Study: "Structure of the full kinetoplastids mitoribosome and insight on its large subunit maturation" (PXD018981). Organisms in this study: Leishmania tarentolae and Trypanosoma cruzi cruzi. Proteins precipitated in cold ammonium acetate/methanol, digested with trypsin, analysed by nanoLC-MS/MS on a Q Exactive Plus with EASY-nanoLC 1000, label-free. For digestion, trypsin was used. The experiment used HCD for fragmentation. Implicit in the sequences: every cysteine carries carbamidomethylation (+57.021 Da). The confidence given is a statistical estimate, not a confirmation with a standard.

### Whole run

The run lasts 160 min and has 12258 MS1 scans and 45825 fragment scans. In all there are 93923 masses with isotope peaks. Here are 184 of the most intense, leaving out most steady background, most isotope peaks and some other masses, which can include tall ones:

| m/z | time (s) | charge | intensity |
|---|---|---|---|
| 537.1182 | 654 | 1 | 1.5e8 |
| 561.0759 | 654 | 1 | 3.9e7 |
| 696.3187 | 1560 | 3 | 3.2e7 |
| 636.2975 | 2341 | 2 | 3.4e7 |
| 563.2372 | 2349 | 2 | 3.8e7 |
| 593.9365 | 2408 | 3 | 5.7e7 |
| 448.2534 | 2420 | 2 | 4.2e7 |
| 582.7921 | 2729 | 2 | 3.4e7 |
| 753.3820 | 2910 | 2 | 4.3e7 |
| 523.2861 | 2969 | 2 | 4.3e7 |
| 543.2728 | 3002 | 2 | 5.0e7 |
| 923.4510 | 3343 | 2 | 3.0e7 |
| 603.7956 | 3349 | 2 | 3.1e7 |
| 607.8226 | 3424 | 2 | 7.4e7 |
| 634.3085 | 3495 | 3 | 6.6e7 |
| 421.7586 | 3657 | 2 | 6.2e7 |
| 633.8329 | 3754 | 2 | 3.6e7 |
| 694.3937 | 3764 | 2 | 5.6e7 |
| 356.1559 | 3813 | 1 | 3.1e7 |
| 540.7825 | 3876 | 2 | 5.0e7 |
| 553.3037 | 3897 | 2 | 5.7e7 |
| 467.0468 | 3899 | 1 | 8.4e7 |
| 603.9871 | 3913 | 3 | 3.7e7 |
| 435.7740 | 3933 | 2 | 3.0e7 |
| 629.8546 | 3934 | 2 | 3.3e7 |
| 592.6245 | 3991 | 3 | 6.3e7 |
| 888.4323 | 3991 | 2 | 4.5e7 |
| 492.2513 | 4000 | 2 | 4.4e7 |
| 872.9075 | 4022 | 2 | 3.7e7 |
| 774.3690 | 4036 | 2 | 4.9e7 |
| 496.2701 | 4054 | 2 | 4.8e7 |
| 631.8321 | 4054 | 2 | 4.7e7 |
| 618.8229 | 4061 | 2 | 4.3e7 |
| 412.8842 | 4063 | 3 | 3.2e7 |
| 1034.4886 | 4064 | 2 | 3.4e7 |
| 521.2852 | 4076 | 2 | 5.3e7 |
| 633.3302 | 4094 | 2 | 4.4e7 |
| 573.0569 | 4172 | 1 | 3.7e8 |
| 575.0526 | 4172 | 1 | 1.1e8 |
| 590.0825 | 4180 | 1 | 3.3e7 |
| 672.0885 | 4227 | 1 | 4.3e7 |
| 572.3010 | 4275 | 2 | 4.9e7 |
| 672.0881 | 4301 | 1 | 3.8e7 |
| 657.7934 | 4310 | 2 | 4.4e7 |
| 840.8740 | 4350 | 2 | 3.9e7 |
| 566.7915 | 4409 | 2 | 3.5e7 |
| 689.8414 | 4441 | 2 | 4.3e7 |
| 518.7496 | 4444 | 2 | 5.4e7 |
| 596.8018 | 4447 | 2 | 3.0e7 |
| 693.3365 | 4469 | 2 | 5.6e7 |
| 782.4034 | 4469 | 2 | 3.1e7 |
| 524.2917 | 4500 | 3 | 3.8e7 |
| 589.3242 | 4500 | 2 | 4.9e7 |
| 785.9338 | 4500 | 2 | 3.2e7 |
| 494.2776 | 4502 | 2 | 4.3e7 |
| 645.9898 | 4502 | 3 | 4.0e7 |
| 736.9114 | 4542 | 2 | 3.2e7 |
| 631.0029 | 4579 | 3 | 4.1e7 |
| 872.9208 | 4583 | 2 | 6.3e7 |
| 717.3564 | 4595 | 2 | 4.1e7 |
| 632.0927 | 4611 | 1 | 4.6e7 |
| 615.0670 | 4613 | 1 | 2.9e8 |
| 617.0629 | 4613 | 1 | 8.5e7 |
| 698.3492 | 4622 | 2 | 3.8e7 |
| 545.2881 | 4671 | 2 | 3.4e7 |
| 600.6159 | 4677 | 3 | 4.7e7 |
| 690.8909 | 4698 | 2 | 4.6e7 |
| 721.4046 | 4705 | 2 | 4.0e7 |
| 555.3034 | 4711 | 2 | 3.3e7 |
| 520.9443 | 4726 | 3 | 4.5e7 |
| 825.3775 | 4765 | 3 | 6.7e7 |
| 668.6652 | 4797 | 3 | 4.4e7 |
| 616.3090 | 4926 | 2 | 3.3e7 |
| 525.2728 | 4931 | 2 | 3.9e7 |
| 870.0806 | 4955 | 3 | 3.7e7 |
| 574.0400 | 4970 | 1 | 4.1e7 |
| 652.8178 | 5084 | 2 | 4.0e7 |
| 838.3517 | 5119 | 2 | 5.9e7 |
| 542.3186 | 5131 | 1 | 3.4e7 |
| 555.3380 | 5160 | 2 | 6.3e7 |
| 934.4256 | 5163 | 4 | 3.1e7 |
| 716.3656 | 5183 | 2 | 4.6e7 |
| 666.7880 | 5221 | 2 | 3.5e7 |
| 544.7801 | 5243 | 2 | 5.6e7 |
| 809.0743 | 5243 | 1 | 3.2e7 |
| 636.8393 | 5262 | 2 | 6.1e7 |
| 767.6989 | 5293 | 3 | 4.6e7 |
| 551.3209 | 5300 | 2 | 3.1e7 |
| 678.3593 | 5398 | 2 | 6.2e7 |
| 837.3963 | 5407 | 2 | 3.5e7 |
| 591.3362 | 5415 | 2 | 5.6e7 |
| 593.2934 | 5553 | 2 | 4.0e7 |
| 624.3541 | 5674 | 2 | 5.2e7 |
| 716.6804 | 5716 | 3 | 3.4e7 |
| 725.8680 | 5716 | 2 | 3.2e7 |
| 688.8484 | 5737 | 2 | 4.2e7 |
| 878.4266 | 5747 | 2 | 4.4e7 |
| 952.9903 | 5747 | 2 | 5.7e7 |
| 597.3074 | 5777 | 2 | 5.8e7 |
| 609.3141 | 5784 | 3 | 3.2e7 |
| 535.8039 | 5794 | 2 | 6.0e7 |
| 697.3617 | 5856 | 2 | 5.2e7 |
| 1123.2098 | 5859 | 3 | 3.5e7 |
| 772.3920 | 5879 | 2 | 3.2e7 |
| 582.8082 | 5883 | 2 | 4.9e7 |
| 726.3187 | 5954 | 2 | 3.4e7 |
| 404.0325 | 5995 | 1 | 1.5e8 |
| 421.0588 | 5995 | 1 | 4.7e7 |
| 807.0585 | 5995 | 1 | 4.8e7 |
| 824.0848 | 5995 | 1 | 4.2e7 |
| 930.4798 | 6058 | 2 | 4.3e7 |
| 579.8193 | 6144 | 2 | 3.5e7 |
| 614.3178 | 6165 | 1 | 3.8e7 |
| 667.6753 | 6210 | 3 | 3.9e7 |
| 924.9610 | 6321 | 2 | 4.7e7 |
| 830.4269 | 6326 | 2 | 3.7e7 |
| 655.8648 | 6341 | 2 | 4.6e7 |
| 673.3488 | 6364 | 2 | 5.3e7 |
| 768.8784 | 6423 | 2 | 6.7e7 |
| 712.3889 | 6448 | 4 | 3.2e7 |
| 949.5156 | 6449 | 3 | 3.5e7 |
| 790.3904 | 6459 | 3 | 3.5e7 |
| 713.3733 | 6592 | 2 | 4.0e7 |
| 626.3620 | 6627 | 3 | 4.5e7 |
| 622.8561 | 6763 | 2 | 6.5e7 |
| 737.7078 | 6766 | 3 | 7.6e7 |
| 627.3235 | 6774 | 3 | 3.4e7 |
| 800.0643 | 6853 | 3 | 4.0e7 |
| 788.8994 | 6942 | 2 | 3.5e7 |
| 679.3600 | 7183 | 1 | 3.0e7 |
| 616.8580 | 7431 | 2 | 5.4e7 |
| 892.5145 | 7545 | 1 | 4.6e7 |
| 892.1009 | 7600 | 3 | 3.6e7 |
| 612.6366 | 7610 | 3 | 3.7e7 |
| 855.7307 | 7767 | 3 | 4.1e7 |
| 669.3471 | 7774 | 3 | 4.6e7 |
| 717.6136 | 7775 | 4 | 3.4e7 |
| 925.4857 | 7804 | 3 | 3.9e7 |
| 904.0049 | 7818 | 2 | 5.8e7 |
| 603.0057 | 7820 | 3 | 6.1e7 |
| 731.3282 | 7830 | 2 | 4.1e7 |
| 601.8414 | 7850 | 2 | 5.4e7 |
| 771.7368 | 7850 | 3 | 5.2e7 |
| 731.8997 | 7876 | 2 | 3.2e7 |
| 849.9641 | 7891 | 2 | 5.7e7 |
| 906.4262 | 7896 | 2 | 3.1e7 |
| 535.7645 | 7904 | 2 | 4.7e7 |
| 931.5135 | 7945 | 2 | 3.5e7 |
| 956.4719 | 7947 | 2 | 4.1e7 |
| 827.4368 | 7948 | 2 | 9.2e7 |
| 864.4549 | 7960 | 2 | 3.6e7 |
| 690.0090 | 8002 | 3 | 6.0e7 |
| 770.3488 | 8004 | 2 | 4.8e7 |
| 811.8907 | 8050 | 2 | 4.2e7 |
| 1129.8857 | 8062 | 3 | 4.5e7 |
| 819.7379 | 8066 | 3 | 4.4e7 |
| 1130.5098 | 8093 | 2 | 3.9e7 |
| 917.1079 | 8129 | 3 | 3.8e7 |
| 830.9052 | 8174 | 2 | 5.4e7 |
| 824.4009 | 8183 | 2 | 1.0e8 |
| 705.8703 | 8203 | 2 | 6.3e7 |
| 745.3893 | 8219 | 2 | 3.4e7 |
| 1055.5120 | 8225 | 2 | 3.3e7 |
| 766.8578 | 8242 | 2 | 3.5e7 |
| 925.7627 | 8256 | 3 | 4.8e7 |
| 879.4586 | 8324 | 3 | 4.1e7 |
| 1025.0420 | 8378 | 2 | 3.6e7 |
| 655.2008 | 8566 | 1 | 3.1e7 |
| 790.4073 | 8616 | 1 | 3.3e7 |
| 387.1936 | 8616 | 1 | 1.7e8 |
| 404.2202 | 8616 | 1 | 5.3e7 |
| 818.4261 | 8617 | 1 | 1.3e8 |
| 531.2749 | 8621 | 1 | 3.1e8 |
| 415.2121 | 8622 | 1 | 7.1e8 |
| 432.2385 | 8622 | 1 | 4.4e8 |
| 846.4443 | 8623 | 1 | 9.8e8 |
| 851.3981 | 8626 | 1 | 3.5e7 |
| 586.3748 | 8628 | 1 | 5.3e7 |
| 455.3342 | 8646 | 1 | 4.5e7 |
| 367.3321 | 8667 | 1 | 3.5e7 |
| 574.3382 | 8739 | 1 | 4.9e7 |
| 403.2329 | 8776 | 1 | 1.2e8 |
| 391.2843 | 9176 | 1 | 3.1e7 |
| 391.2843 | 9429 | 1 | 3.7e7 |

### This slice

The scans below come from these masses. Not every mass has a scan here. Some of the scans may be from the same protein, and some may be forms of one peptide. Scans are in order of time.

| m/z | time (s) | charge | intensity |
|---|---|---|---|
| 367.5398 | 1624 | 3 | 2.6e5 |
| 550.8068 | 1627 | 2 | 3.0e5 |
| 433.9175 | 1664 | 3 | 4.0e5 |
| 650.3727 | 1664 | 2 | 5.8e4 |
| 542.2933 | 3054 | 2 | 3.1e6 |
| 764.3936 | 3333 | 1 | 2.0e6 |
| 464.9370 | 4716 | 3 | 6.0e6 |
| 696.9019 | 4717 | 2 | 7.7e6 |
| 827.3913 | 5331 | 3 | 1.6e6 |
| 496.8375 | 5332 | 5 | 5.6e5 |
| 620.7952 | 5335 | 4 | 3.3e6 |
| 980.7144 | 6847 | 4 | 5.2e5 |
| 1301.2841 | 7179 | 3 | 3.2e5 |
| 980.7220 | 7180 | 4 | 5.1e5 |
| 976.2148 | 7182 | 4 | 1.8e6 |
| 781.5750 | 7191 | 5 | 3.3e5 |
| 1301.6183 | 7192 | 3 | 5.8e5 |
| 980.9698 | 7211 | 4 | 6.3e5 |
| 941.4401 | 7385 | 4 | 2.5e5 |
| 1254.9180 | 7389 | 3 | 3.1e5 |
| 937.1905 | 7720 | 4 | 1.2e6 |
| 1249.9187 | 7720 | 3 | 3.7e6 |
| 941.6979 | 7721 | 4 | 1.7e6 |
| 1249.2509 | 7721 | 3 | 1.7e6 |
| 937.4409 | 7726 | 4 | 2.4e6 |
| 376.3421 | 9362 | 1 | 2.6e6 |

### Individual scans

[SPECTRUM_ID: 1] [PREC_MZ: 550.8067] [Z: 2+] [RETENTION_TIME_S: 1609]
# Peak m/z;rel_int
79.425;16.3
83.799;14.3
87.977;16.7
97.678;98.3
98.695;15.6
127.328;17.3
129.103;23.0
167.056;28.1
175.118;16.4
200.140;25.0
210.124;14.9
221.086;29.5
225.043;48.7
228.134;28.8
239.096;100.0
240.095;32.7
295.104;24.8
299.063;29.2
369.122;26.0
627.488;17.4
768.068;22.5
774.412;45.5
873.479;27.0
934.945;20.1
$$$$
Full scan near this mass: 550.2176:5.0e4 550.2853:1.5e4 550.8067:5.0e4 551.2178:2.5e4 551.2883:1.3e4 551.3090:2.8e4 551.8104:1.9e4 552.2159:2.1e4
Fragment ions: y1 +R 175.118, y7 774.412, y8 +V 873.479, b2 +QV 228.134, b2-H2O 210.124, a2 200.140
Assignment: QVVGKDVAER [probable, 90%]

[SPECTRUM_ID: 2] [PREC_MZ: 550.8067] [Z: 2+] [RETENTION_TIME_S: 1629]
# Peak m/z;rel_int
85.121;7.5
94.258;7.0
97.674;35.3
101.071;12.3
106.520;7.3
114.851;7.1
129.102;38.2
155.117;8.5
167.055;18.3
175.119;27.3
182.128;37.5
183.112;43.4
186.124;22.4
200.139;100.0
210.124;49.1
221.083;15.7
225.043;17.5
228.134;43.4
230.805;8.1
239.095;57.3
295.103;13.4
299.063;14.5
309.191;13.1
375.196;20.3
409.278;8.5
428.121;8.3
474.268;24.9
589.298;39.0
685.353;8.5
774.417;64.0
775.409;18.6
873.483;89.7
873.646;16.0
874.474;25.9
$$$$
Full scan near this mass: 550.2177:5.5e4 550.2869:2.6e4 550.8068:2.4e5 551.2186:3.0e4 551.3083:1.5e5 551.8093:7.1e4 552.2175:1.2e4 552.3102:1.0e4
The same precursor as scan 1 and at about the same time. The peaks in common include scan 1's b2, y1, y7 and y8.
Fragment ions: y1 +R 175.119, y3 +AE 375.196, y4 +V 474.268, y5 +D 589.298, y7 +GK 774.417, y8 +V 873.483, b2 +QV 228.134, b2-H2O 210.124, b3-H2O 309.191, a1 101.071, a2 200.139, int(GK) 186.124
Assignment: QVVGKDVAER [confident, 99%]

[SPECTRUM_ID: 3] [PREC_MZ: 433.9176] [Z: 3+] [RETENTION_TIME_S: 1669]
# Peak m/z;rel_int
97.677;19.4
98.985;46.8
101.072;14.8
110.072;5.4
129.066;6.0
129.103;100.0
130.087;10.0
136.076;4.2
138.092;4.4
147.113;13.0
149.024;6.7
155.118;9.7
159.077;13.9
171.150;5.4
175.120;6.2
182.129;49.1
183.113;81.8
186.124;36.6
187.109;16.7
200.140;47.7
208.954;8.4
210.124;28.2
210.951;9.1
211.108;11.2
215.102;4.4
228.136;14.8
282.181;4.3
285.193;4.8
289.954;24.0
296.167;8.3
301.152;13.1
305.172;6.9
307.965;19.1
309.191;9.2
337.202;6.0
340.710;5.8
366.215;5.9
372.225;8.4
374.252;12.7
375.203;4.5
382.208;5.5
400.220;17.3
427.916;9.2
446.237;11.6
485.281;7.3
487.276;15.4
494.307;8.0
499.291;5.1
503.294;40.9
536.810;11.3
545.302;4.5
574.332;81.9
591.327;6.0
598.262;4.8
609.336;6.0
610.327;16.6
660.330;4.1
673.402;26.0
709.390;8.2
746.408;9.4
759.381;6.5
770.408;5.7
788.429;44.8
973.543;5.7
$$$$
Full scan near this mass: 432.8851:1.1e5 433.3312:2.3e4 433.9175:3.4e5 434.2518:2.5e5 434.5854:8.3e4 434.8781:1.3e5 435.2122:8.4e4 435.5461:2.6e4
Against scan 1, the neutral mass is about 199.13 Da heavier. The peaks in common include that scan's b2. Shifted by that mass: that scan's y1 to 374.252 (y3 here), y7 to 973.543 (y9 here).
Fragment ions: y1 +K 147.113, y3 +RA 374.252, y4 +E 503.294, y5 +A 574.332, y6 +V 673.402, y6++ 337.202, y7 +D 788.429, y9 +GK 973.543, y9++ 487.276, y10++ +V 536.810, b2 +QV 228.136, y1-H2O 129.103, y1-NH3 130.087, y4-H2O 485.281, b2-H2O 210.124, b2-NH3 211.108, b3-H2O 309.191, b4-H2O 366.215, b5-H2O 494.307, b6-H2O 609.336, b6-NH3 610.327, b6-H2O++ 305.172, b7-NH3 709.390, a1 101.072, a2 200.140, prec-H2O+++ 427.916, int(GK) 186.124, int(DV-CO) 187.109, int(DV) 215.102, int(VGK) 285.193, int(GKD) 301.152, int(VGKD) 400.220
Assignment: QVVGKDVAERAK [confident, 99%]

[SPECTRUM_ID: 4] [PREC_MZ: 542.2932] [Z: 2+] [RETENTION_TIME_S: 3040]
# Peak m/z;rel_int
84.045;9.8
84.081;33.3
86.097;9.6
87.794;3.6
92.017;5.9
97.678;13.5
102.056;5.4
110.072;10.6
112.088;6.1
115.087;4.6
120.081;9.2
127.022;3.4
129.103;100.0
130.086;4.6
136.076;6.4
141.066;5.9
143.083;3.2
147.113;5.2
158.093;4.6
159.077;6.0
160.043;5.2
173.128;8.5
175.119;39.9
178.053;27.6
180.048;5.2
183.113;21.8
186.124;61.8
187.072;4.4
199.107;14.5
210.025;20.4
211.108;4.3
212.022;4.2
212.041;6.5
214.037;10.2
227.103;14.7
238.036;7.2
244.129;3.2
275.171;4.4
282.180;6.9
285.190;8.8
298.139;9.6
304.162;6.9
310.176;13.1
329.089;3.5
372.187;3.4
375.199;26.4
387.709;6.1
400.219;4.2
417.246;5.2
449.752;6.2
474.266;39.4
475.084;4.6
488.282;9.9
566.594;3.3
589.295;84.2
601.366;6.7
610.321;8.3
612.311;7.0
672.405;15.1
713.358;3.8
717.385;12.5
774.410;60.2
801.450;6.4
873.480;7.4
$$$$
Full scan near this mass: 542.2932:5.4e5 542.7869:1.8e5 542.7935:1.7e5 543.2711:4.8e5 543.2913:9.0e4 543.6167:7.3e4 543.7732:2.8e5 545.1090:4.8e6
Compared with scan 1, this peptide measures about 17.03 Da lighter. Shared peaks include that scan's y1, y7 and y8. Shifted by that mass: that scan's b2 to 211.108.
Fragment ions: y1 +R 175.119, y2 +E 304.162, y3 +A 375.199, y4 +V 474.266, y5 +D 589.295, y6 +K 717.385, y7 +G 774.410, y7++ 387.709, y8 +V 873.480, b2 +[-17.0265]-QV 211.108, b3 +V 310.176, b6 +GKD 610.321, y1-NH3 158.093, a1 84.045, a2 183.113, a3 282.180, int(VGK) 285.190, int(VGKD) 400.219, K-NH3 immonium 84.081, E immonium 102.056, R-NH3 immonium 112.088
Assignment: [-17.0265]-QVVGKDVAER [confident, 99%]

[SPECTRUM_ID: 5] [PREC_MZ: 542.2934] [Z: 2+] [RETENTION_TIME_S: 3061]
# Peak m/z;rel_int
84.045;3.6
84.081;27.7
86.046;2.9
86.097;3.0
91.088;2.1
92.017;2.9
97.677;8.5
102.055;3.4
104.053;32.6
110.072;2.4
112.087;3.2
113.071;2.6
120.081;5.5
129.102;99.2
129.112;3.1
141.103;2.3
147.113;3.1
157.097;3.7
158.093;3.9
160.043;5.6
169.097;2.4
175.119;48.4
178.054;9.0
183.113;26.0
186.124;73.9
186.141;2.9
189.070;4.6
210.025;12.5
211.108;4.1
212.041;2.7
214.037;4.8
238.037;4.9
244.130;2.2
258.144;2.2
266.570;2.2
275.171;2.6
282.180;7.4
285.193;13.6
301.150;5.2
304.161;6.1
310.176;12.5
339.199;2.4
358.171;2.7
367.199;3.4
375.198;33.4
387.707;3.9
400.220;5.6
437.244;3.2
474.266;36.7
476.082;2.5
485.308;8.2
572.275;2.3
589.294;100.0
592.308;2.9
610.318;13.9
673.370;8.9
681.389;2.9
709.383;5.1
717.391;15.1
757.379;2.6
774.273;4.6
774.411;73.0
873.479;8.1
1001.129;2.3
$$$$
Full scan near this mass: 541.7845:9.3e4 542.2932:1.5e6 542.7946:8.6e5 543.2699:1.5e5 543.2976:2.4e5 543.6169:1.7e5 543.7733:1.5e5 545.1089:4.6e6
The same precursor as scan 4 and at about the same time. Recurring here: scan 4's y2, y3, y4, y5, y6, y7, y7++ and y8.
Fragment ions: y1 +R 175.119, y2 +E 304.161, y3 +A 375.198, y4 +V 474.266, y5 +D 589.294, y6 +K 717.391, y7 +G 774.411, y7++ 387.707, y8 +V 873.479, y8++ 437.244, b2 +[-17.0265]-QV 211.108, b3 +V 310.176, b4 +G 367.199, b6 +KD 610.318, b7 +V 709.383, y1-NH3 158.093, y3-NH3 358.171, y5-NH3 572.275, y7-NH3 757.379, b6-H2O 592.308, a1 84.045, a2 183.113, a3 282.180, a7 681.389, int(VG-CO) 129.102, int(VG) 157.097, int(GK) 186.124, int(KD) 244.130, int(VGK) 285.193, int(GKD) 301.150, int(VGKD) 400.220, K-NH3 immonium 84.081, E immonium 102.055, R-NH3 immonium 112.087, R immonium 129.112
Assignment: [-17.0265]-QVVGKDVAER [confident, 99%]

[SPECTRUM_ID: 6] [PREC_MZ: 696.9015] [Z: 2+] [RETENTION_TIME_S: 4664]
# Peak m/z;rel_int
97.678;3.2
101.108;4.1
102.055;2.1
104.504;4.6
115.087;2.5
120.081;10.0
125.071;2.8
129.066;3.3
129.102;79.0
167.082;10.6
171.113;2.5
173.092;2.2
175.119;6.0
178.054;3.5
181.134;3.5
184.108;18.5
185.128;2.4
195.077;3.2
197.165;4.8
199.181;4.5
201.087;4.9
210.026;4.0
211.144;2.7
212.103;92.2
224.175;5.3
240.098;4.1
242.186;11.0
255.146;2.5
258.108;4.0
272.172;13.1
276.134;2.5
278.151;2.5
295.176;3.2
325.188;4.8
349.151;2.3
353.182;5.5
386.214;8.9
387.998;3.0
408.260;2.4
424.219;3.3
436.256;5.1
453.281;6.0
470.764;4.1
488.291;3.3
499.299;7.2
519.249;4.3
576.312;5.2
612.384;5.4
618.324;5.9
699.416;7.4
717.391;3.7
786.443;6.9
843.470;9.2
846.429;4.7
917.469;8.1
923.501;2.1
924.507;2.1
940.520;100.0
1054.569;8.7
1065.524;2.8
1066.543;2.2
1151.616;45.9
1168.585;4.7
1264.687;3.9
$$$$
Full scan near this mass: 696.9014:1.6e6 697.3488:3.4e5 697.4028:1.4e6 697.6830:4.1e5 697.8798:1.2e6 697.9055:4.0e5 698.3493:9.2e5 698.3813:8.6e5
Fragment ions: y1 +R 175.119, y2 +P 272.172, y3 +N 386.214, y4 +L 499.299, y5 +L 612.384, y6 +S 699.416, y7 +S 786.443, y8 +G 843.470, y9 +P 940.520, y9++ 470.764, y10 +N 1054.569, y11 +P 1151.616, y11++ 576.312, b2 +KL 242.186, b4 +PN 453.281, y2-NH3 255.146, y9-NH3 923.501, b2-H2O 224.175, b4-NH3 436.256, b6-H2O++ 295.176, a1 101.108, int(PN-CO) 184.108, int(LP) 211.144, int(PN) 212.103, int(LPN) 325.188, y9-NH3 13C 924.507
Assignment: KLPNPGSSLLNPR [confident, 99%]

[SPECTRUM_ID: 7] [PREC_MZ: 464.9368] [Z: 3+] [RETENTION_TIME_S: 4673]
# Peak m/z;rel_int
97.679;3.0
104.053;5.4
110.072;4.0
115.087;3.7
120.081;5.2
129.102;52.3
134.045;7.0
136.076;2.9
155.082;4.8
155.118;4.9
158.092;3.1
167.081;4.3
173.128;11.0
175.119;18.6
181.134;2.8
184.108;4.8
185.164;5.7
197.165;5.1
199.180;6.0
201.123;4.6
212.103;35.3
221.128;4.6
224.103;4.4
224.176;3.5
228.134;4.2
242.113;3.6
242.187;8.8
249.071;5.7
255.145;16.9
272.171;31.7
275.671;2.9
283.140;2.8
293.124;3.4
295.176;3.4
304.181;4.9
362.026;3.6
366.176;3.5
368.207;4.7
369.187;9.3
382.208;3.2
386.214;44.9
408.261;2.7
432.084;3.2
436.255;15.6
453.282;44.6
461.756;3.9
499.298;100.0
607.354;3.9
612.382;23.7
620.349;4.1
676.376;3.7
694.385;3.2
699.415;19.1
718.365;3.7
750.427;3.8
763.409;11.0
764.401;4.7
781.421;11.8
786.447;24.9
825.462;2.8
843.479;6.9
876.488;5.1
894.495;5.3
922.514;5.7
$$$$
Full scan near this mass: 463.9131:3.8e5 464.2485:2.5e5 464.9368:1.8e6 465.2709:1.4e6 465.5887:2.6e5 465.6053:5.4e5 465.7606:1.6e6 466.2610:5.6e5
Same neutral mass as scan 6, in a different charge state and at about the same time. Shared peaks include that scan's b4, y1, y2, y3, y4, y5, y6 and y7.
Fragment ions: y1 +R 175.119, y2 +P 272.171, y3 +N 386.214, y4 +L 499.298, y5 +L 612.382, y6 +S 699.415, y7 +S 786.447, b2 +KL 242.187, b4 +PN 453.282, b5++ +P 275.671, b6 +G 607.354, b6++ 304.181, b7 +S 694.385, b8 +S 781.421, b9 +L 894.495, y1-NH3 158.092, y2-NH3 255.145, y3-H2O 368.207, y3-NH3 369.187, y8-H2O 825.462, y9-H2O 922.514, y9-H2O++ 461.756, b2-H2O 224.176, b4-NH3 436.255, b6-H2O++ 295.176, b7-H2O 676.376, b8-H2O 763.409, b8-H2O++ 382.208, b9-H2O 876.488, int(PG) 155.082, int(SL-CO) 173.128, int(PN-CO) 184.108, int(SL) 201.123, int(PN) 212.103, int(PGS-H2O) 224.103, int(LN) 228.134, int(PGS) 242.113, int(PNPG) 366.176
Assignment: KLPNPGSSLLNPR [confident, 99%]

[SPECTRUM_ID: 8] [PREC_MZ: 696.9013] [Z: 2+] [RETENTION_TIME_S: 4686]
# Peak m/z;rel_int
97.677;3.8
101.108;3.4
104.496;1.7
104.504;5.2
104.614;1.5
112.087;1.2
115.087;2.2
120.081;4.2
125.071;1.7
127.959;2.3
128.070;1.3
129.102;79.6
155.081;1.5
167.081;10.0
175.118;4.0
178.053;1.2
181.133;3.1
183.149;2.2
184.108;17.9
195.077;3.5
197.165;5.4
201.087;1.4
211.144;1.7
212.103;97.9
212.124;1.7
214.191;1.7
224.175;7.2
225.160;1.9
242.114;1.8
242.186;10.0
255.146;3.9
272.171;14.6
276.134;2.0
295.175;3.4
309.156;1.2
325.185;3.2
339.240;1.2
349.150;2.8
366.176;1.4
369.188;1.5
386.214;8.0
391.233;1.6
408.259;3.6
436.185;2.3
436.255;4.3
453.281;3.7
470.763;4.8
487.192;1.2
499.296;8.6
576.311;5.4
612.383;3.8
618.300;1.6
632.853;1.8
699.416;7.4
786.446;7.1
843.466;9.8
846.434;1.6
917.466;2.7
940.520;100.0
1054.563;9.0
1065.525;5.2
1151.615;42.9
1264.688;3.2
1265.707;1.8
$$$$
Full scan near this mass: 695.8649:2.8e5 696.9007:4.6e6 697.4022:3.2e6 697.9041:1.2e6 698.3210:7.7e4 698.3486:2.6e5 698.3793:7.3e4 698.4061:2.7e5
The same precursor as scan 6 and at about the same time. Shared peaks include that scan's y6, y7, y8, y9, y9++, y10, y11 and y11++.
Fragment ions: y1 +R 175.118, y2 +P 272.171, y3 +N 386.214, y4 +L 499.296, y5 +L 612.383, y6 +S 699.416, y7 +S 786.446, y8 +G 843.466, y9 +P 940.520, y9++ 470.763, y10 +N 1054.563, y11 +P 1151.615, y11++ 576.311, y12 +L 1264.688, y12++ 632.853, b2 +KL 242.186, b3 +P 339.240, b4 +N 453.281, y2-NH3 255.146, y3-NH3 369.188, b2-H2O 224.175, b2-NH3 225.160, b4-NH3 436.255, b6-H2O++ 295.175, a1 101.108, a2 214.191, int(PG) 155.081, int(LP-CO) 183.149, int(PN-CO) 184.108, int(LP) 211.144, int(PN) 212.103, int(PGS) 242.114, int(PNP) 309.156, int(LPN) 325.185, int(PNPG) 366.176, R-NH3 immonium 112.087
Assignment: KLPNPGSSLLNPR [confident, 99%]

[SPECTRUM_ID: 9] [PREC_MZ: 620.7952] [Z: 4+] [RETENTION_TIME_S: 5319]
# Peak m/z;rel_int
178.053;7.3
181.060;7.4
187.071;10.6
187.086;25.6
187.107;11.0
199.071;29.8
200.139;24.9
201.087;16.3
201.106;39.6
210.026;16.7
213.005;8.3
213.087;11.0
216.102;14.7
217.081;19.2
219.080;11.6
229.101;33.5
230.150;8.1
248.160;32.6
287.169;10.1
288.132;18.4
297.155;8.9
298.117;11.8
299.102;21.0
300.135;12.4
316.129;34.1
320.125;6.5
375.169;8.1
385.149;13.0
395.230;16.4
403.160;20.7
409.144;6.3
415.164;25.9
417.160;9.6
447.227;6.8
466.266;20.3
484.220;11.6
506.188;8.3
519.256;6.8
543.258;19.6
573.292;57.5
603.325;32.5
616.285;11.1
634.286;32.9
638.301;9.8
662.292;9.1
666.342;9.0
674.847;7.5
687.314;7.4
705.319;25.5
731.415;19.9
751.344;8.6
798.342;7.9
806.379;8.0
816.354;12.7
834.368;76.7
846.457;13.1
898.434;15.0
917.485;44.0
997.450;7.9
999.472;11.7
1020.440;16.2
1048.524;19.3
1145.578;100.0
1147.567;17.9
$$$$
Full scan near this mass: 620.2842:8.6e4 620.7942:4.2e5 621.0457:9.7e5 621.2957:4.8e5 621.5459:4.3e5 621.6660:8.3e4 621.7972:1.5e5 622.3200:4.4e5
Fragment ions: y2 +TK 248.160, y3 +F 395.230, y4 +A 466.266, y5 +H 603.325, y6 +K 731.415, y7 +D 846.457, y8 +A 917.485, y9 +M 1048.524, y10 +P 1145.578, y10++ 573.292, y12++ +SV 666.342, b2 +AK 200.139, b3 +S 287.169, b5 +MT 519.256, b6 +D 634.286, b7 +A 705.319, b8 +E 834.368, b9 +W 1020.440, y2-H2O 230.150, b7-H2O 687.314, b8-H2O 816.354, prec-H2O++++ 616.285, int(DA) 187.071, int(SV) 187.107, int(TD-H2O) 199.071, int(AE) 201.087, int(PM-CO) 201.106, int(TD) 217.081, int(SM) 219.080, int(PM) 229.101, int(EW-CO) 288.132, int(EW-H2O) 298.117, int(PMA) 300.135, int(EW) 316.129, int(SMT) 320.125, int(WES-H2O) 385.149, int(WES) 403.160, int(PMAD) 415.164, int(TDAE) 417.160, int(PMADK) 543.258
Assignment: AKSMTDAEWESVPMADKHAFTK [confident, 99%]

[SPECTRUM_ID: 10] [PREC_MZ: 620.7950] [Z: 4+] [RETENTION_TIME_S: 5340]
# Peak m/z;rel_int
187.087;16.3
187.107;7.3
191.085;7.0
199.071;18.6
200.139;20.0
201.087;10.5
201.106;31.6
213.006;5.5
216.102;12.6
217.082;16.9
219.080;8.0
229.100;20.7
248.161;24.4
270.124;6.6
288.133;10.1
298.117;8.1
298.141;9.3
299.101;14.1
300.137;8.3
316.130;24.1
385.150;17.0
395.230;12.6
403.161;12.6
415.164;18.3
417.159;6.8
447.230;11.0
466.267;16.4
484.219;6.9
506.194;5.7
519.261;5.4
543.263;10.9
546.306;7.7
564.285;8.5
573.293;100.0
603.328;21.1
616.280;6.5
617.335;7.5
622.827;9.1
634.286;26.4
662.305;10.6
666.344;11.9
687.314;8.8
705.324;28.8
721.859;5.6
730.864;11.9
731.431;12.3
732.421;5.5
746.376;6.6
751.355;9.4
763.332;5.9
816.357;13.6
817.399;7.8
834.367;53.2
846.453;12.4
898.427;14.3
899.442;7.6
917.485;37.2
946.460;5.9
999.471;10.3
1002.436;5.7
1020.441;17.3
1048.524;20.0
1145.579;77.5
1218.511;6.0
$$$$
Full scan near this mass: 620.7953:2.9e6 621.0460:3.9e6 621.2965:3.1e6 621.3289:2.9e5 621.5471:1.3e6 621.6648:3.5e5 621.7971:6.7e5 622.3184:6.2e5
The same precursor as scan 9 and at about the same time. Shared peaks include that scan's y4, y5, y7, y8, y9, y10, y10++ and y12++.
Fragment ions: y2 +TK 248.161, y3 +F 395.230, y4 +A 466.267, y5 +H 603.328, y7 +DK 846.453, y8 +A 917.485, y9 +M 1048.524, y10 +P 1145.579, y10++ 573.293, y11++ +V 622.827, y12++ +S 666.344, y13++ +E 730.864, b2 +AK 200.139, b5 +SMT 519.261, b6 +D 634.286, b7 +A 705.324, b8 +E 834.367, b9 +W 1020.441, y10-H2O++ 564.285, y13-H2O++ 721.859, b6-H2O 616.280, b7-H2O 687.314, b8-H2O 816.357, b9-H2O 1002.436, b11-H2O 1218.511, int(SV) 187.107, int(SM-CO) 191.085, int(TD-H2O) 199.071, int(AE) 201.087, int(PM-CO) 201.106, int(TD) 217.082, int(SM) 219.080, int(PM) 229.100, int(EW-CO) 288.133, int(EW-H2O) 298.117, int(PMA) 300.137, int(EW) 316.130, int(WES-H2O) 385.150, int(WES) 403.161, int(PMAD) 415.164, int(TDAE) 417.159, int(PMADK) 543.263
Assignment: AKSMTDAEWESVPMADKHAFTK [confident, 99%]

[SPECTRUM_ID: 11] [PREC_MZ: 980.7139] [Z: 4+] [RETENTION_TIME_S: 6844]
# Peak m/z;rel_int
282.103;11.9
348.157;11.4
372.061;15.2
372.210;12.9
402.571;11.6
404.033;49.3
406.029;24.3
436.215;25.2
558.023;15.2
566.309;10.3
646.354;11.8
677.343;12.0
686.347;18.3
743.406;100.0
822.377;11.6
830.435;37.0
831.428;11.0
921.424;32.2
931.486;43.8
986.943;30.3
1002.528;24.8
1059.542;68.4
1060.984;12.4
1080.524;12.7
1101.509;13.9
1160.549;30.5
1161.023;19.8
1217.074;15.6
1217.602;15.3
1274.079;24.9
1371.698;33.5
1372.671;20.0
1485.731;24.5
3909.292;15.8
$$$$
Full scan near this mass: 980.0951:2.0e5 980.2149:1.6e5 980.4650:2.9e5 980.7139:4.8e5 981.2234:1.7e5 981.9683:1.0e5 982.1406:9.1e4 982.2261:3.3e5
Fragment ions: y4 436.215, y6 +PL 646.354, y7 +P 743.406, y7++ 372.210, y8 +S 830.435, y9 +T 931.486, y10 +A 1002.528, y11 +G 1059.542, y13 +GT 1217.602, y15 +PG 1371.698, y15++ 686.347, y17 +GG 1485.731, b11 1101.509, b17++ 921.424, b18++ +M 986.943, b22++ 1217.074, b24++ +GG 1274.079, y15-H2O++ 677.343, int(FAE) 348.157
Assignment: RAAAM[+15.9949]GAQQEAHFEQQAMFAELGGPGGTGATSPPLSSSR picked at isotope +2 [probable, 90%]

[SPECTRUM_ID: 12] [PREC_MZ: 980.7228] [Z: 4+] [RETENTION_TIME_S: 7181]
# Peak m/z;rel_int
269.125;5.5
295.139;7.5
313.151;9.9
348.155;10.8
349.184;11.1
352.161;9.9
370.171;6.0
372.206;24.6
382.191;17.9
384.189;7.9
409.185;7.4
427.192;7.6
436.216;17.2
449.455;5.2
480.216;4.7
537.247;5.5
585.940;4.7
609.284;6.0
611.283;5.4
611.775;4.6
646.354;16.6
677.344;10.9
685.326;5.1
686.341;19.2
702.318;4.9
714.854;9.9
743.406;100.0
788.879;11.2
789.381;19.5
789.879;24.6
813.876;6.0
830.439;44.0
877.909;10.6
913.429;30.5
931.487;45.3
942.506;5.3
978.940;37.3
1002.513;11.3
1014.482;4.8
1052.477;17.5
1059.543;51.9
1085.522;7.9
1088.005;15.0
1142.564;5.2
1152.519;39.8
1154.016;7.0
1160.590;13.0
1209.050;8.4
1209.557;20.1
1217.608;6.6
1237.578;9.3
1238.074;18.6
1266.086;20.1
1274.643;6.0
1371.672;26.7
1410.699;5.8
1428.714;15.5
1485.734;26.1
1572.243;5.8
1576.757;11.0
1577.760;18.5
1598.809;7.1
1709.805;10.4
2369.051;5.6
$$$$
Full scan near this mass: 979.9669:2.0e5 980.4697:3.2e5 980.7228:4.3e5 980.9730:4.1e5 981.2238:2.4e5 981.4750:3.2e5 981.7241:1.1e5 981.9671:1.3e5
Fragment ions: y3 +SSR 349.184, y4 +S 436.216, y6 +PL 646.354, y7 +P 743.406, y7++ 372.206, y8 +S 830.439, y9 +T 931.487, y10 +A 1002.513, y11 +G 1059.543, y12 +T 1160.590, y13 +G 1217.608, y14 +G 1274.643, b10 1014.482, b11 +A 1085.522, b13++ +HF 685.326, b15++ +EQ 813.876, b16++ +Q 877.909, b17++ +A 913.429, b17+++ 609.284, b18++ +M 978.940, b19++ +F 1052.477, b20++ +A 1088.005, b21++ +E 1152.519, b22++ +L 1209.050, b23++ +G 1237.578, b24++ +G 1266.086, y31-H2O++ 1572.243, int(FAE) 348.155, b22++ 13C 1209.557, b23++ 13C 1238.074
Assignment: RAAAMGAQQEAHFEQQAMFAELGGP[+15.9949]GGTGATSPPLSSSR picked at isotope +2 [probable, 85%]; or RAAAMGAQQEAHFEQQAM[+15.9949]FAELGGPGGTGATSPPLSSSR picked at isotope +2 [unlikely, 5%]
Too few site-determining ions to place the modification firmly.

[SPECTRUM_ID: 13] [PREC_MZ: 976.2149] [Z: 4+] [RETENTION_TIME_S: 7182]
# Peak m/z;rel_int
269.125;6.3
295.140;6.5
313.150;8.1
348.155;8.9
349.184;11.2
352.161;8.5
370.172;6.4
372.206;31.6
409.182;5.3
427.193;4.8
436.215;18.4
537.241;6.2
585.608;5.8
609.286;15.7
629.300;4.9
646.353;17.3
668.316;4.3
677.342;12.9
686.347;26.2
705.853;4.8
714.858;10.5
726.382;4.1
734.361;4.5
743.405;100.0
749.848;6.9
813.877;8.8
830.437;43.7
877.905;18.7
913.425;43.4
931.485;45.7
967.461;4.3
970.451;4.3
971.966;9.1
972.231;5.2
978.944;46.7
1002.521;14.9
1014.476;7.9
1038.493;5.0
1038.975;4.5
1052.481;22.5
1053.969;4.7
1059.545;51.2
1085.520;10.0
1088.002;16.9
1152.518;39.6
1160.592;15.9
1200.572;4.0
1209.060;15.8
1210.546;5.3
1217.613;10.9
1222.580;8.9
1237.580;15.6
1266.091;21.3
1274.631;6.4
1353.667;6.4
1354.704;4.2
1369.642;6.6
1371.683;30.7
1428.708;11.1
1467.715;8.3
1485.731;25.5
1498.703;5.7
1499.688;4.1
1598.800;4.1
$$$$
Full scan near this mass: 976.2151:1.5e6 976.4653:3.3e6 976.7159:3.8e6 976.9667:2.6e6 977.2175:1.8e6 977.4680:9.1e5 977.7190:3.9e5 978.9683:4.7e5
Fragment ions: y3 +SSR 349.184, y4 +S 436.215, y6 +PL 646.353, y7 +P 743.405, y7++ 372.206, y8 +S 830.437, y9 +T 931.485, y10 +A 1002.521, y11 +G 1059.545, y12 +T 1160.592, y13 +G 1217.613, y14 +G 1274.631, y15 +P 1371.683, y15++ 686.347, y16 +G 1428.708, y16++ 714.858, y17 +G 1485.731, b10 1014.476, b11 +A 1085.520, b12 +H 1222.580, b13 +F 1369.642, b14++ +E 749.848, b15++ +Q 813.877, b16++ +Q 877.905, b16+++ 585.608, b17++ +A 913.425, b17+++ 609.286, b18++ +M 978.944, b19++ +F 1052.481, b20++ +A 1088.002, b21++ +E 1152.518, b22++ +L 1209.060, b23++ +G 1237.580, b24++ +G 1266.091, y7-NH3 726.382, y15-H2O 1353.667, y15-H2O++ 677.342, y16-H2O++ 705.853, y17-H2O 1467.715, y17-H2O++ 734.361, prec-NH3++++ 971.966, int(GGPG) 269.125, int(PGGT) 313.150, int(FAE) 348.155, int(PGGTG) 370.172
Assignment: RAAAMGAQQEAHFEQQAMFAELGGPGGTGATSPPLSSSR [confident, 99%]

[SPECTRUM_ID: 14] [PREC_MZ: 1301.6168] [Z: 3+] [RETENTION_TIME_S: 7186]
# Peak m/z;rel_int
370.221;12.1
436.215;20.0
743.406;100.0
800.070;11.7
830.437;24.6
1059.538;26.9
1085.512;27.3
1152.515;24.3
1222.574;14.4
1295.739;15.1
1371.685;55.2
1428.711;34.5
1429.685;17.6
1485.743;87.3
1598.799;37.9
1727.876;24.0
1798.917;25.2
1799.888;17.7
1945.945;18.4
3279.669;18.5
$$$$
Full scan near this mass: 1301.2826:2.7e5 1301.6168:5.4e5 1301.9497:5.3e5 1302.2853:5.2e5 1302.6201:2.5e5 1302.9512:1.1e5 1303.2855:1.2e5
Fragment ions: y4 436.215, y7 +PPL 743.406, y8 +S 830.437, y11 +GAT 1059.538, y15 1371.685, y16 +G 1428.711, y17 +G 1485.743, y18 +L 1598.799, y19 +E 1727.876, y20 +A 1798.917, y21 +F 1945.945, b4 370.221, b11 1085.512, b12 +H 1222.574, b21++ 1152.515
Assignment: RAAAMGAQQEAHFEQQAMFAELGGPGGTGATSPPLSSSR picked at isotope +1 [probable, 90%]

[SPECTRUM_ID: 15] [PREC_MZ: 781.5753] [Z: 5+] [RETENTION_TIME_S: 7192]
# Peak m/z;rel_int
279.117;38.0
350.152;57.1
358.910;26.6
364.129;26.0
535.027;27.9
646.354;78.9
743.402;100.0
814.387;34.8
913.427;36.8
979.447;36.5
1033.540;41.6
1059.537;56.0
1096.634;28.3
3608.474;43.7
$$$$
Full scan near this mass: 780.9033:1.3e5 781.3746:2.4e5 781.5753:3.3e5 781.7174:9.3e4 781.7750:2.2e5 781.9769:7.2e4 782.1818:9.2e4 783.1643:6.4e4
Fragment ions: y6 646.354, y7 +P 743.402, y11 1059.537, b17++ 913.427, int(MF) 279.117, int(AMF) 350.152
Assignment: RAAAMGAQQEAHFEQQAMFAELGGPGGTGATSPPLSSSR picked at isotope +2 [possible, 60%]

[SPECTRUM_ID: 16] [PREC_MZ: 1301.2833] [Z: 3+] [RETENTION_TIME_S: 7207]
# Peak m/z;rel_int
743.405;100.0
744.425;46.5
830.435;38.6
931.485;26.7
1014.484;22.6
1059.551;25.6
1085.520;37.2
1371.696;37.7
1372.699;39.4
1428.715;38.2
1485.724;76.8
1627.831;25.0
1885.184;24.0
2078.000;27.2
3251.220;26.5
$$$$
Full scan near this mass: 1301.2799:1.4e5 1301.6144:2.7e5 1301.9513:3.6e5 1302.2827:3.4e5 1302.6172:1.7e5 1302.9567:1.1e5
Same neutral mass as scan 13, at another charge and at about the same time. Shared peaks include scan 13's b11, y7, y8, y9, y11, y15, y16 and y17.
Fragment ions: y7 743.405, y8 +S 830.435, y9 +T 931.485, y11 +GA 1059.551, y15 1371.696, y16 +G 1428.715, y17 +G 1485.724, b10 1014.484, b11 +A 1085.520, y15 13C 1372.699
Assignment: RAAAMGAQQEAHFEQQAMFAELGGPGGTGATSPPLSSSR [possible, 60%]

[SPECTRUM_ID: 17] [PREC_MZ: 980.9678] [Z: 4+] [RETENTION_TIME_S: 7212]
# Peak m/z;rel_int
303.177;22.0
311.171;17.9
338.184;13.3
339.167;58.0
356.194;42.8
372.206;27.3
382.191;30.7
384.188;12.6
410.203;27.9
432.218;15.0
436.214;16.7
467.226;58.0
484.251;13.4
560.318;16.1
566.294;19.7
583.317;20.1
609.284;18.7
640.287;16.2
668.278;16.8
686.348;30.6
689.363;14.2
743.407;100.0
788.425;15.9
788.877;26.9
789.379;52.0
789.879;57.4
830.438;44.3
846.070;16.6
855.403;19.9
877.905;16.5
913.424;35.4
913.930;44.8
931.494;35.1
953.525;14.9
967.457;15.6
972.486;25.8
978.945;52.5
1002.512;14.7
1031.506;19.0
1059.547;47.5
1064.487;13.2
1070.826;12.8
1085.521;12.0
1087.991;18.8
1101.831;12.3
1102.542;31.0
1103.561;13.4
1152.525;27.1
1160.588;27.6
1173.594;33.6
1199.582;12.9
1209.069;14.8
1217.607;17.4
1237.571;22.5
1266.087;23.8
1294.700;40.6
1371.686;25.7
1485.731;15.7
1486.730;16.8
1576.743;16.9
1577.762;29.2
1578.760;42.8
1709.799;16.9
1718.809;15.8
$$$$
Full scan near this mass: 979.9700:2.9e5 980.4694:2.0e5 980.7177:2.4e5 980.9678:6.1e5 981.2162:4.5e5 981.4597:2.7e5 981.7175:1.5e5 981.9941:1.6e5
Fragment ions: y4 436.214, y7 +PPL 743.407, y7++ 372.206, y8 +S 830.438, y9 +T 931.494, y10 +A 1002.512, y11 +G 1059.547, y12 +T 1160.588, y13 +G 1217.607, b11 1085.521, b16++ 877.905, b17++ +A 913.424, b17+++ 609.284, b18++ +M 978.945, b20++ +FA 1087.991, b21++ +E 1152.525, b22++ +L 1209.069, b23++ +G 1237.571, b24++ +G 1266.087, y13-H2O 1199.582, y21-H2O++ 972.486, b17++ 13C 913.930
Assignment: RAAAMGAQQEAHFEQQAMFAELGGP[+15.9949]GGTGATSPPLSSSR picked at isotope +3 [likely, 70%]; or RAAAMGAQQEAHFEQQAM[+15.9949]FAELGGPGGTGATSPPLSSSR picked at isotope +3 [unlikely, 20%]
Too few site-determining ions to place the modification firmly.

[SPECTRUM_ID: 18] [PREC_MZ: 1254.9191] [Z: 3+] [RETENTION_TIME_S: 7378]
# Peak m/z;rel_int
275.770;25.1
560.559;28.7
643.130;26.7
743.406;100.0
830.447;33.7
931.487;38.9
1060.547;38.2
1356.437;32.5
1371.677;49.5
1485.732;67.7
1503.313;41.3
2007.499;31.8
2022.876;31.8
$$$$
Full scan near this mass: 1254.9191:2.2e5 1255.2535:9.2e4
Fragment ions: y7 743.406, y9 +TS 931.487, y15 1371.677, y17 +GG 1485.732
Assignment: AAAM[+15.9949]GAQQEAHFEQQAMFAELGGPGGTGATSPPLSSSR picked at isotope +1 [unlikely, 30%]; or AAAMGAQQEAHFEQQAM[+15.9949]FAELGGPGGTGATSPPLSSSR picked at isotope +1 [unlikely, 30%]
Too few site-determining ions to place the modification firmly.

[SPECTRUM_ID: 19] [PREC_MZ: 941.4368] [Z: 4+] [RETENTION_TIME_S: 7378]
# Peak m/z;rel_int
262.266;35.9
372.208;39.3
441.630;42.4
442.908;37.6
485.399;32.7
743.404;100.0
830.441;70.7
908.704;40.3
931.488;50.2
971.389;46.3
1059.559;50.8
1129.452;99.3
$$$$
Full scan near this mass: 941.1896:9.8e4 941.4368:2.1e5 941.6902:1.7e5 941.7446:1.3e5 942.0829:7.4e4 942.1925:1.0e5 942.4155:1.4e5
Fragment ions: y7 743.404, y7++ 372.208, y8 +S 830.441, y9 +T 931.488, y11 +GA 1059.559
Assignment: AAAM[+15.9949]GAQQEAHFEQQAMFAELGGPGGTGATSPPLSSSR picked at isotope +1 [unlikely, 25%]; or AAAMGAQQEAHFEQQAM[+15.9949]FAELGGPGGTGATSPPLSSSR picked at isotope +1 [unlikely, 25%]
Too few site-determining ions to place the modification firmly.

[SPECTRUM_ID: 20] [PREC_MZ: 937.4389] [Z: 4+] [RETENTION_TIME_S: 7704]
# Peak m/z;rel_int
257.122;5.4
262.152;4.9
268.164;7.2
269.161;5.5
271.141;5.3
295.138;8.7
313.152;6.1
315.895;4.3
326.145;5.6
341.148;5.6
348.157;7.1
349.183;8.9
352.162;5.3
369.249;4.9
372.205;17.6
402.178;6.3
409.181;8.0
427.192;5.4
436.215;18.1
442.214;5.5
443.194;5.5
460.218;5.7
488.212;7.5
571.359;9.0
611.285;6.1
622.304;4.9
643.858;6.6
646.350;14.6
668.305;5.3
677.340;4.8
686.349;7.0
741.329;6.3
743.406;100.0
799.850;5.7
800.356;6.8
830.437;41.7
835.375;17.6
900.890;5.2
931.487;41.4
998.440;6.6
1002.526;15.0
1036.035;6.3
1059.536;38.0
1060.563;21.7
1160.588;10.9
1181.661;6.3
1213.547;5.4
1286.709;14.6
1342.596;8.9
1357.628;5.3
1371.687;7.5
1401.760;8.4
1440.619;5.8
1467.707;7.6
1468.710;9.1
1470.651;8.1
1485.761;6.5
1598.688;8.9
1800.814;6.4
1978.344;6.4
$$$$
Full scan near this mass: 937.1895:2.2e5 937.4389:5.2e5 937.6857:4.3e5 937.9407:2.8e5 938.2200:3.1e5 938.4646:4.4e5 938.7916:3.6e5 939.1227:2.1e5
Fragment ions: y2 +SR 262.152, y3 +S 349.183, y4 +S 436.215, y6 +PL 646.350, y7 +P 743.406, y7++ 372.205, y8 +S 830.437, y9 +T 931.487, y10 +A 1002.526, y11 +G 1059.536, y12 +T 1160.588, y15 +PGG 1371.687, y15++ 686.349, b5 402.178, b12 1213.547, b13 +E 1342.596, b14 +Q 1470.651, b15 +Q 1598.688, b15++ 799.850, b16++ +A 835.375, b17 +M 1800.814, b17++ 900.890, y15-H2O++ 677.340, y17-H2O 1467.707, y17-NH3 1468.710, int(QQ) 257.122, int(PGGT) 313.152, int(FAE) 348.157, b15++ 13C 800.356
Assignment: AAAMGAQQEAHFEQQAMFAELGGPGGTGATSPPLSSSR picked at isotope +1 [probable, 90%]

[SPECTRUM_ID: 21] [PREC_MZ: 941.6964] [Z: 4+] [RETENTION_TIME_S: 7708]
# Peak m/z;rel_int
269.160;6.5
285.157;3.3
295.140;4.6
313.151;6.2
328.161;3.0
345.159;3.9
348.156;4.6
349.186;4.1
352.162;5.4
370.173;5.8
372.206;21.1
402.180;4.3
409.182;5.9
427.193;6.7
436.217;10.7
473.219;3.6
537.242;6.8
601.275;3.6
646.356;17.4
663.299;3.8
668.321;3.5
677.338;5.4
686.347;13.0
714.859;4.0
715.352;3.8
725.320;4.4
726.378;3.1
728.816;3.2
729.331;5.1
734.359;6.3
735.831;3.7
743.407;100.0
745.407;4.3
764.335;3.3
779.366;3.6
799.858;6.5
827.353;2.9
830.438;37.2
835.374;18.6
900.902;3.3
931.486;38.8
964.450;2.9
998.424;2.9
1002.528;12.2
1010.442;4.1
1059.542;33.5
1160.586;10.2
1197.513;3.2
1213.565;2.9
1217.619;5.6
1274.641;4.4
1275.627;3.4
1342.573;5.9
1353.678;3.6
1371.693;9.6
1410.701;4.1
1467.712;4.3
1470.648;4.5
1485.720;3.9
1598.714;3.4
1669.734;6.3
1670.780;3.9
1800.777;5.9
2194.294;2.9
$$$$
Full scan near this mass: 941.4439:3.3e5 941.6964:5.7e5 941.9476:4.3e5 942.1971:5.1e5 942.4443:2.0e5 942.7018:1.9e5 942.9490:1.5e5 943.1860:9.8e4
Fragment ions: y3 +SSR 349.186, y4 +S 436.217, y6 +PL 646.356, y7 +P 743.407, y7++ 372.206, y8 +S 830.438, y9 +T 931.486, y10 +A 1002.528, y11 +G 1059.542, y12 +T 1160.586, y13 +G 1217.619, y14 +G 1274.641, y15 +P 1371.693, y15++ 686.347, y16++ +G 714.859, y17 +G 1485.720, b4 345.159, b5 +G 402.180, b6 +A 473.219, b7 +Q 601.275, b8 +Q 729.331, b12 1213.565, b13 +E 1342.573, b14 +Q 1470.648, b14++ 735.831, b15 +Q 1598.714, b15++ 799.858, b16 +A 1669.734, b16++ 835.374, y7-NH3 726.378, y15-H2O 1353.678, y15-H2O++ 677.338, y16-H2O 1410.701, y17-H2O 1467.712, y17-H2O++ 734.359, int(PGGT) 313.151, int(AQQ) 328.161, int(FAE) 348.156, int(PGGTG) 370.173
Assignment: AAAMGAQQEAHFEQQAM[+15.9949]FAELGGPGGTGATSPPLSSSR picked at isotope +2 [probable, 90%]

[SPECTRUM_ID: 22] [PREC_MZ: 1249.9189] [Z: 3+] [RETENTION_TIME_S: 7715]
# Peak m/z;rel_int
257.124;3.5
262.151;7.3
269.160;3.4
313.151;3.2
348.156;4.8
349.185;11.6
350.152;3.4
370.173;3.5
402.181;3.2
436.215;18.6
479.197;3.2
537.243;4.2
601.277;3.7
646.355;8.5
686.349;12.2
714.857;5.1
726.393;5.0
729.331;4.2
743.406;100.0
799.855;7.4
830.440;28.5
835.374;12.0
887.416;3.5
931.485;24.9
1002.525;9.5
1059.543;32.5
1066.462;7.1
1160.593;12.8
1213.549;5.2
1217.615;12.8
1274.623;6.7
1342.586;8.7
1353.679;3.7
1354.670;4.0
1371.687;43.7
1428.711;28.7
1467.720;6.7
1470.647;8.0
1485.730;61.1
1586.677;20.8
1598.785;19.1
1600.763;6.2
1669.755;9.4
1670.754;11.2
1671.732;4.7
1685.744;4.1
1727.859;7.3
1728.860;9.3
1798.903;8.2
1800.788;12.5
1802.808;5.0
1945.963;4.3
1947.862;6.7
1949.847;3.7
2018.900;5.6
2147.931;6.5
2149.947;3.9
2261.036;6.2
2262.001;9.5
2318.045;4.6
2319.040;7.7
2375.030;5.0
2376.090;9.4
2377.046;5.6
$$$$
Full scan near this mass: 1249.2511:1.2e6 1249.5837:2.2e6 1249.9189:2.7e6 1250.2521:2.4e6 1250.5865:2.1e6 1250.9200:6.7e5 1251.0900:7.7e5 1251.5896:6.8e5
Fragment ions: y2 +SR 262.151, y3 +S 349.185, y4 +S 436.215, y6 +PL 646.355, y7 +P 743.406, y8 +S 830.440, y9 +T 931.485, y10 +A 1002.525, y11 +G 1059.543, y12 +T 1160.593, y13 +G 1217.615, y14 +G 1274.623, y15 +P 1371.687, y15++ 686.349, y16 +G 1428.711, y16++ 714.857, y17 +G 1485.730, y19 +EL 1727.859, y20 +A 1798.903, y21 +F 1945.963, b5 402.181, b7 +AQ 601.277, b8 +Q 729.331, b12 1213.549, b13 +E 1342.586, b14 +Q 1470.647, b15++ +Q 799.855, b16 +A 1669.755, b16++ 835.374, b17 +M 1800.788, b18 +F 1947.862, b19 +A 2018.900, b20 +E 2147.931, b21 +L 2261.036, b22 +G 2318.045, y15-H2O 1353.679, y15-NH3 1354.670, y17-H2O 1467.720, int(QQ) 257.124, int(PGGT) 313.151, int(FAE) 348.156, int(AMF) 350.152, int(PGGTG) 370.173, int(MFAE) 479.197, b16 13C 1670.754, y19 13C 1728.860, b22 13C 2319.040
Assignment: AAAMGAQQEAHFEQQAMFAELGGPGGTGATSPPLSSSR picked at isotope +2 [confident, 99%]

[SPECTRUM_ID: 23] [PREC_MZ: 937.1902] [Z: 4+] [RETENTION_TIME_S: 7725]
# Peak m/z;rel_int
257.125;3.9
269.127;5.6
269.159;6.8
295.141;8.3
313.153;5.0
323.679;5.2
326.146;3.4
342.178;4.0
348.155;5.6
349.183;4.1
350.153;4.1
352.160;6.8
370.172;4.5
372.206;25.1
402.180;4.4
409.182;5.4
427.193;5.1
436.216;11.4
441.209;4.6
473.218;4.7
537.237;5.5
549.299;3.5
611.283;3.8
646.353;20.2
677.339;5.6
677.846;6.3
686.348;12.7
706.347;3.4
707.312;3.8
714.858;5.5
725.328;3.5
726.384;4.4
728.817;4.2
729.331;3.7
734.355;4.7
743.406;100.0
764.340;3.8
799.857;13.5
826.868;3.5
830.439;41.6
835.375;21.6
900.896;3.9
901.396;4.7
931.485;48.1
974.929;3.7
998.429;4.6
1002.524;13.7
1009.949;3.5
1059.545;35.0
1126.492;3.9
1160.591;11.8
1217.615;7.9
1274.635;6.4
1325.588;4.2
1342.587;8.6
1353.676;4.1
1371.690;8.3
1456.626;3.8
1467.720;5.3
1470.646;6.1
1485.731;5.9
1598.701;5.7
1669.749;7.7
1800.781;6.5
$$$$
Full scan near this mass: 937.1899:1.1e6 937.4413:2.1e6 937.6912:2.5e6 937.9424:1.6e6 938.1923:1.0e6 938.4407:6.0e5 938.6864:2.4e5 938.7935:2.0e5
Relative to scan 13, the neutral mass is about 156.10 Da lighter. Recurring here: scan 13's y11, y12, y13, y14, y15, y15++, y16++ and y17. Shifted by that mass, divided by the ion's charge: scan 13's b16++ to 799.857 (b15++ here), b17++ to 835.375 (b16++ here), b18++ to 900.896 (b17++ here), b20++ to 1009.949 (b19++ here).
Fragment ions: y3 +SSR 349.183, y4 +S 436.216, y5 +L 549.299, y6 +P 646.353, y6++ 323.679, y7 +P 743.406, y7++ 372.206, y8 +S 830.439, y9 +T 931.485, y10 +A 1002.524, y11 +G 1059.545, y12 +T 1160.591, y13 +G 1217.615, y14 +G 1274.635, y15 +P 1371.690, y15++ 686.348, y16++ +G 714.858, y17 +G 1485.731, b5 402.180, b6 +A 473.218, b8 +QQ 729.331, b13 1342.587, b14 +Q 1470.646, b15 +Q 1598.701, b15++ 799.857, b16 +A 1669.749, b16++ 835.375, b17 +M 1800.781, b17++ 900.896, b19++ +FA 1009.949, y7-NH3 726.384, y15-H2O 1353.676, y15-H2O++ 677.339, y16-NH3++ 706.347, y17-H2O 1467.720, b16-NH3++ 826.868, int(QQ) 257.125, int(GGPG) 269.127, int(PGGT) 313.153, int(FAE) 348.155, int(AMF) 350.153, int(PGGTG) 370.172, int(PGGTGA) 441.209, y15-H2O++ 13C 677.846, b17++ 13C 901.396
Assignment: AAAMGAQQEAHFEQQAMFAELGGPGGTGATSPPLSSSR [confident, 99%]

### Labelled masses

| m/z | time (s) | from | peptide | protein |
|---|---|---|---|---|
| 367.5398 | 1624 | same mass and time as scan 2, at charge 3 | QVVGKDVAER | Kinteoplast poly(A) polymerase complex 1 subunit (A0A640KPE5) |
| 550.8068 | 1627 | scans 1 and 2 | QVVGKDVAER | Kinteoplast poly(A) polymerase complex 1 subunit (A0A640KPE5) |
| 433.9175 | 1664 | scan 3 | QVVGKDVAERAK | Kinteoplast poly(A) polymerase complex 1 subunit (A0A640KPE5) |
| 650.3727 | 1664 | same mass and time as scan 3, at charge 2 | QVVGKDVAERAK | Kinteoplast poly(A) polymerase complex 1 subunit (A0A640KPE5) |
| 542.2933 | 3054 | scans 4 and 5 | [-17.0265]-QVVGKDVAER | Kinteoplast poly(A) polymerase complex 1 subunit (A0A640KPE5) |
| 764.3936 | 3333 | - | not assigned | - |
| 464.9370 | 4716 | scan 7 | KLPNPGSSLLNPR | Kinteoplast poly(A) polymerase complex 1 subunit (A0A640KPE5) |
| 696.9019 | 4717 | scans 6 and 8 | KLPNPGSSLLNPR | Kinteoplast poly(A) polymerase complex 1 subunit (A0A640KPE5) |
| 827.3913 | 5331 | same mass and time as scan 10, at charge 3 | AKSMTDAEWESVPMADKHAFTK | Kinteoplast poly(A) polymerase complex 1 subunit (A0A640KPE5) |
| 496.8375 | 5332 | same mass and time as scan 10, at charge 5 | AKSMTDAEWESVPMADKHAFTK | Kinteoplast poly(A) polymerase complex 1 subunit (A0A640KPE5) |
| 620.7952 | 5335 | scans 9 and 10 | AKSMTDAEWESVPMADKHAFTK | Kinteoplast poly(A) polymerase complex 1 subunit (A0A640KPE5) |
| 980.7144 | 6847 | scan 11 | RAAAM[+15.9949]GAQQEAHFEQQAMFAELGGPGGTGATSPPLSSSR picked at isotope +2 | Kinteoplast poly(A) polymerase complex 1 subunit (A0A640KPE5) |
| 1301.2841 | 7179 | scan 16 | RAAAMGAQQEAHFEQQAMFAELGGPGGTGATSPPLSSSR (uncertain) | Kinteoplast poly(A) polymerase complex 1 subunit (A0A640KPE5), if the peptide is right |
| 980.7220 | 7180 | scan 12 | RAAAMGAQQEAHFEQQAMFAELGGP[+15.9949]GGTGATSPPLSSSR picked at isotope +2 (site uncertain) | Kinteoplast poly(A) polymerase complex 1 subunit (A0A640KPE5) |
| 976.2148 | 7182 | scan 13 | RAAAMGAQQEAHFEQQAMFAELGGPGGTGATSPPLSSSR | Kinteoplast poly(A) polymerase complex 1 subunit (A0A640KPE5) |
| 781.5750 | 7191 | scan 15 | RAAAMGAQQEAHFEQQAMFAELGGPGGTGATSPPLSSSR picked at isotope +2 (uncertain) | Kinteoplast poly(A) polymerase complex 1 subunit (A0A640KPE5), if the peptide is right |
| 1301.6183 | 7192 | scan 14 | RAAAMGAQQEAHFEQQAMFAELGGPGGTGATSPPLSSSR picked at isotope +1 | Kinteoplast poly(A) polymerase complex 1 subunit (A0A640KPE5) |
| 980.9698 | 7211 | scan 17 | RAAAMGAQQEAHFEQQAMFAELGGP[+15.9949]GGTGATSPPLSSSR picked at isotope +3 (site uncertain) | Kinteoplast poly(A) polymerase complex 1 subunit (A0A640KPE5) |
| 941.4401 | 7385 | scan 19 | AAAM[+15.9949]GAQQEAHFEQQAMFAELGGPGGTGATSPPLSSSR picked at isotope +1 (only a guess) | Kinteoplast poly(A) polymerase complex 1 subunit (A0A640KPE5), if the peptide is right |
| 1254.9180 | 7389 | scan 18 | AAAM[+15.9949]GAQQEAHFEQQAMFAELGGPGGTGATSPPLSSSR picked at isotope +1 (only a guess) | Kinteoplast poly(A) polymerase complex 1 subunit (A0A640KPE5), if the peptide is right |
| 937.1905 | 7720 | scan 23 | AAAMGAQQEAHFEQQAMFAELGGPGGTGATSPPLSSSR | Kinteoplast poly(A) polymerase complex 1 subunit (A0A640KPE5) |
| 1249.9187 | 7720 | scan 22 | AAAMGAQQEAHFEQQAMFAELGGPGGTGATSPPLSSSR picked at isotope +2 | Kinteoplast poly(A) polymerase complex 1 subunit (A0A640KPE5) |
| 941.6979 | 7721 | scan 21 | AAAMGAQQEAHFEQQAM[+15.9949]FAELGGPGGTGATSPPLSSSR picked at isotope +2 | Kinteoplast poly(A) polymerase complex 1 subunit (A0A640KPE5) |
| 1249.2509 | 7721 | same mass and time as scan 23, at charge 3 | AAAMGAQQEAHFEQQAMFAELGGPGGTGATSPPLSSSR | Kinteoplast poly(A) polymerase complex 1 subunit (A0A640KPE5) |
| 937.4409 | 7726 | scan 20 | AAAMGAQQEAHFEQQAMFAELGGPGGTGATSPPLSSSR picked at isotope +1 | Kinteoplast poly(A) polymerase complex 1 subunit (A0A640KPE5) |
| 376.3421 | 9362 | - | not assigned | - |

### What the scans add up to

- Scans 1, 2, 3, 4, 5, 6, 7, 8, 9, 10, 11, 12, 13, 14, 17, 20, 21, 22 and 23: 6 peptides of Kinteoplast poly(A) polymerase complex 1 subunit (LtaPh_3228700, A0A640KPE5). These scans cover residues 13-25, 33-71 and 86-117 of its 838 residues. Scans 15, 16, 18 and 19 may belong here too.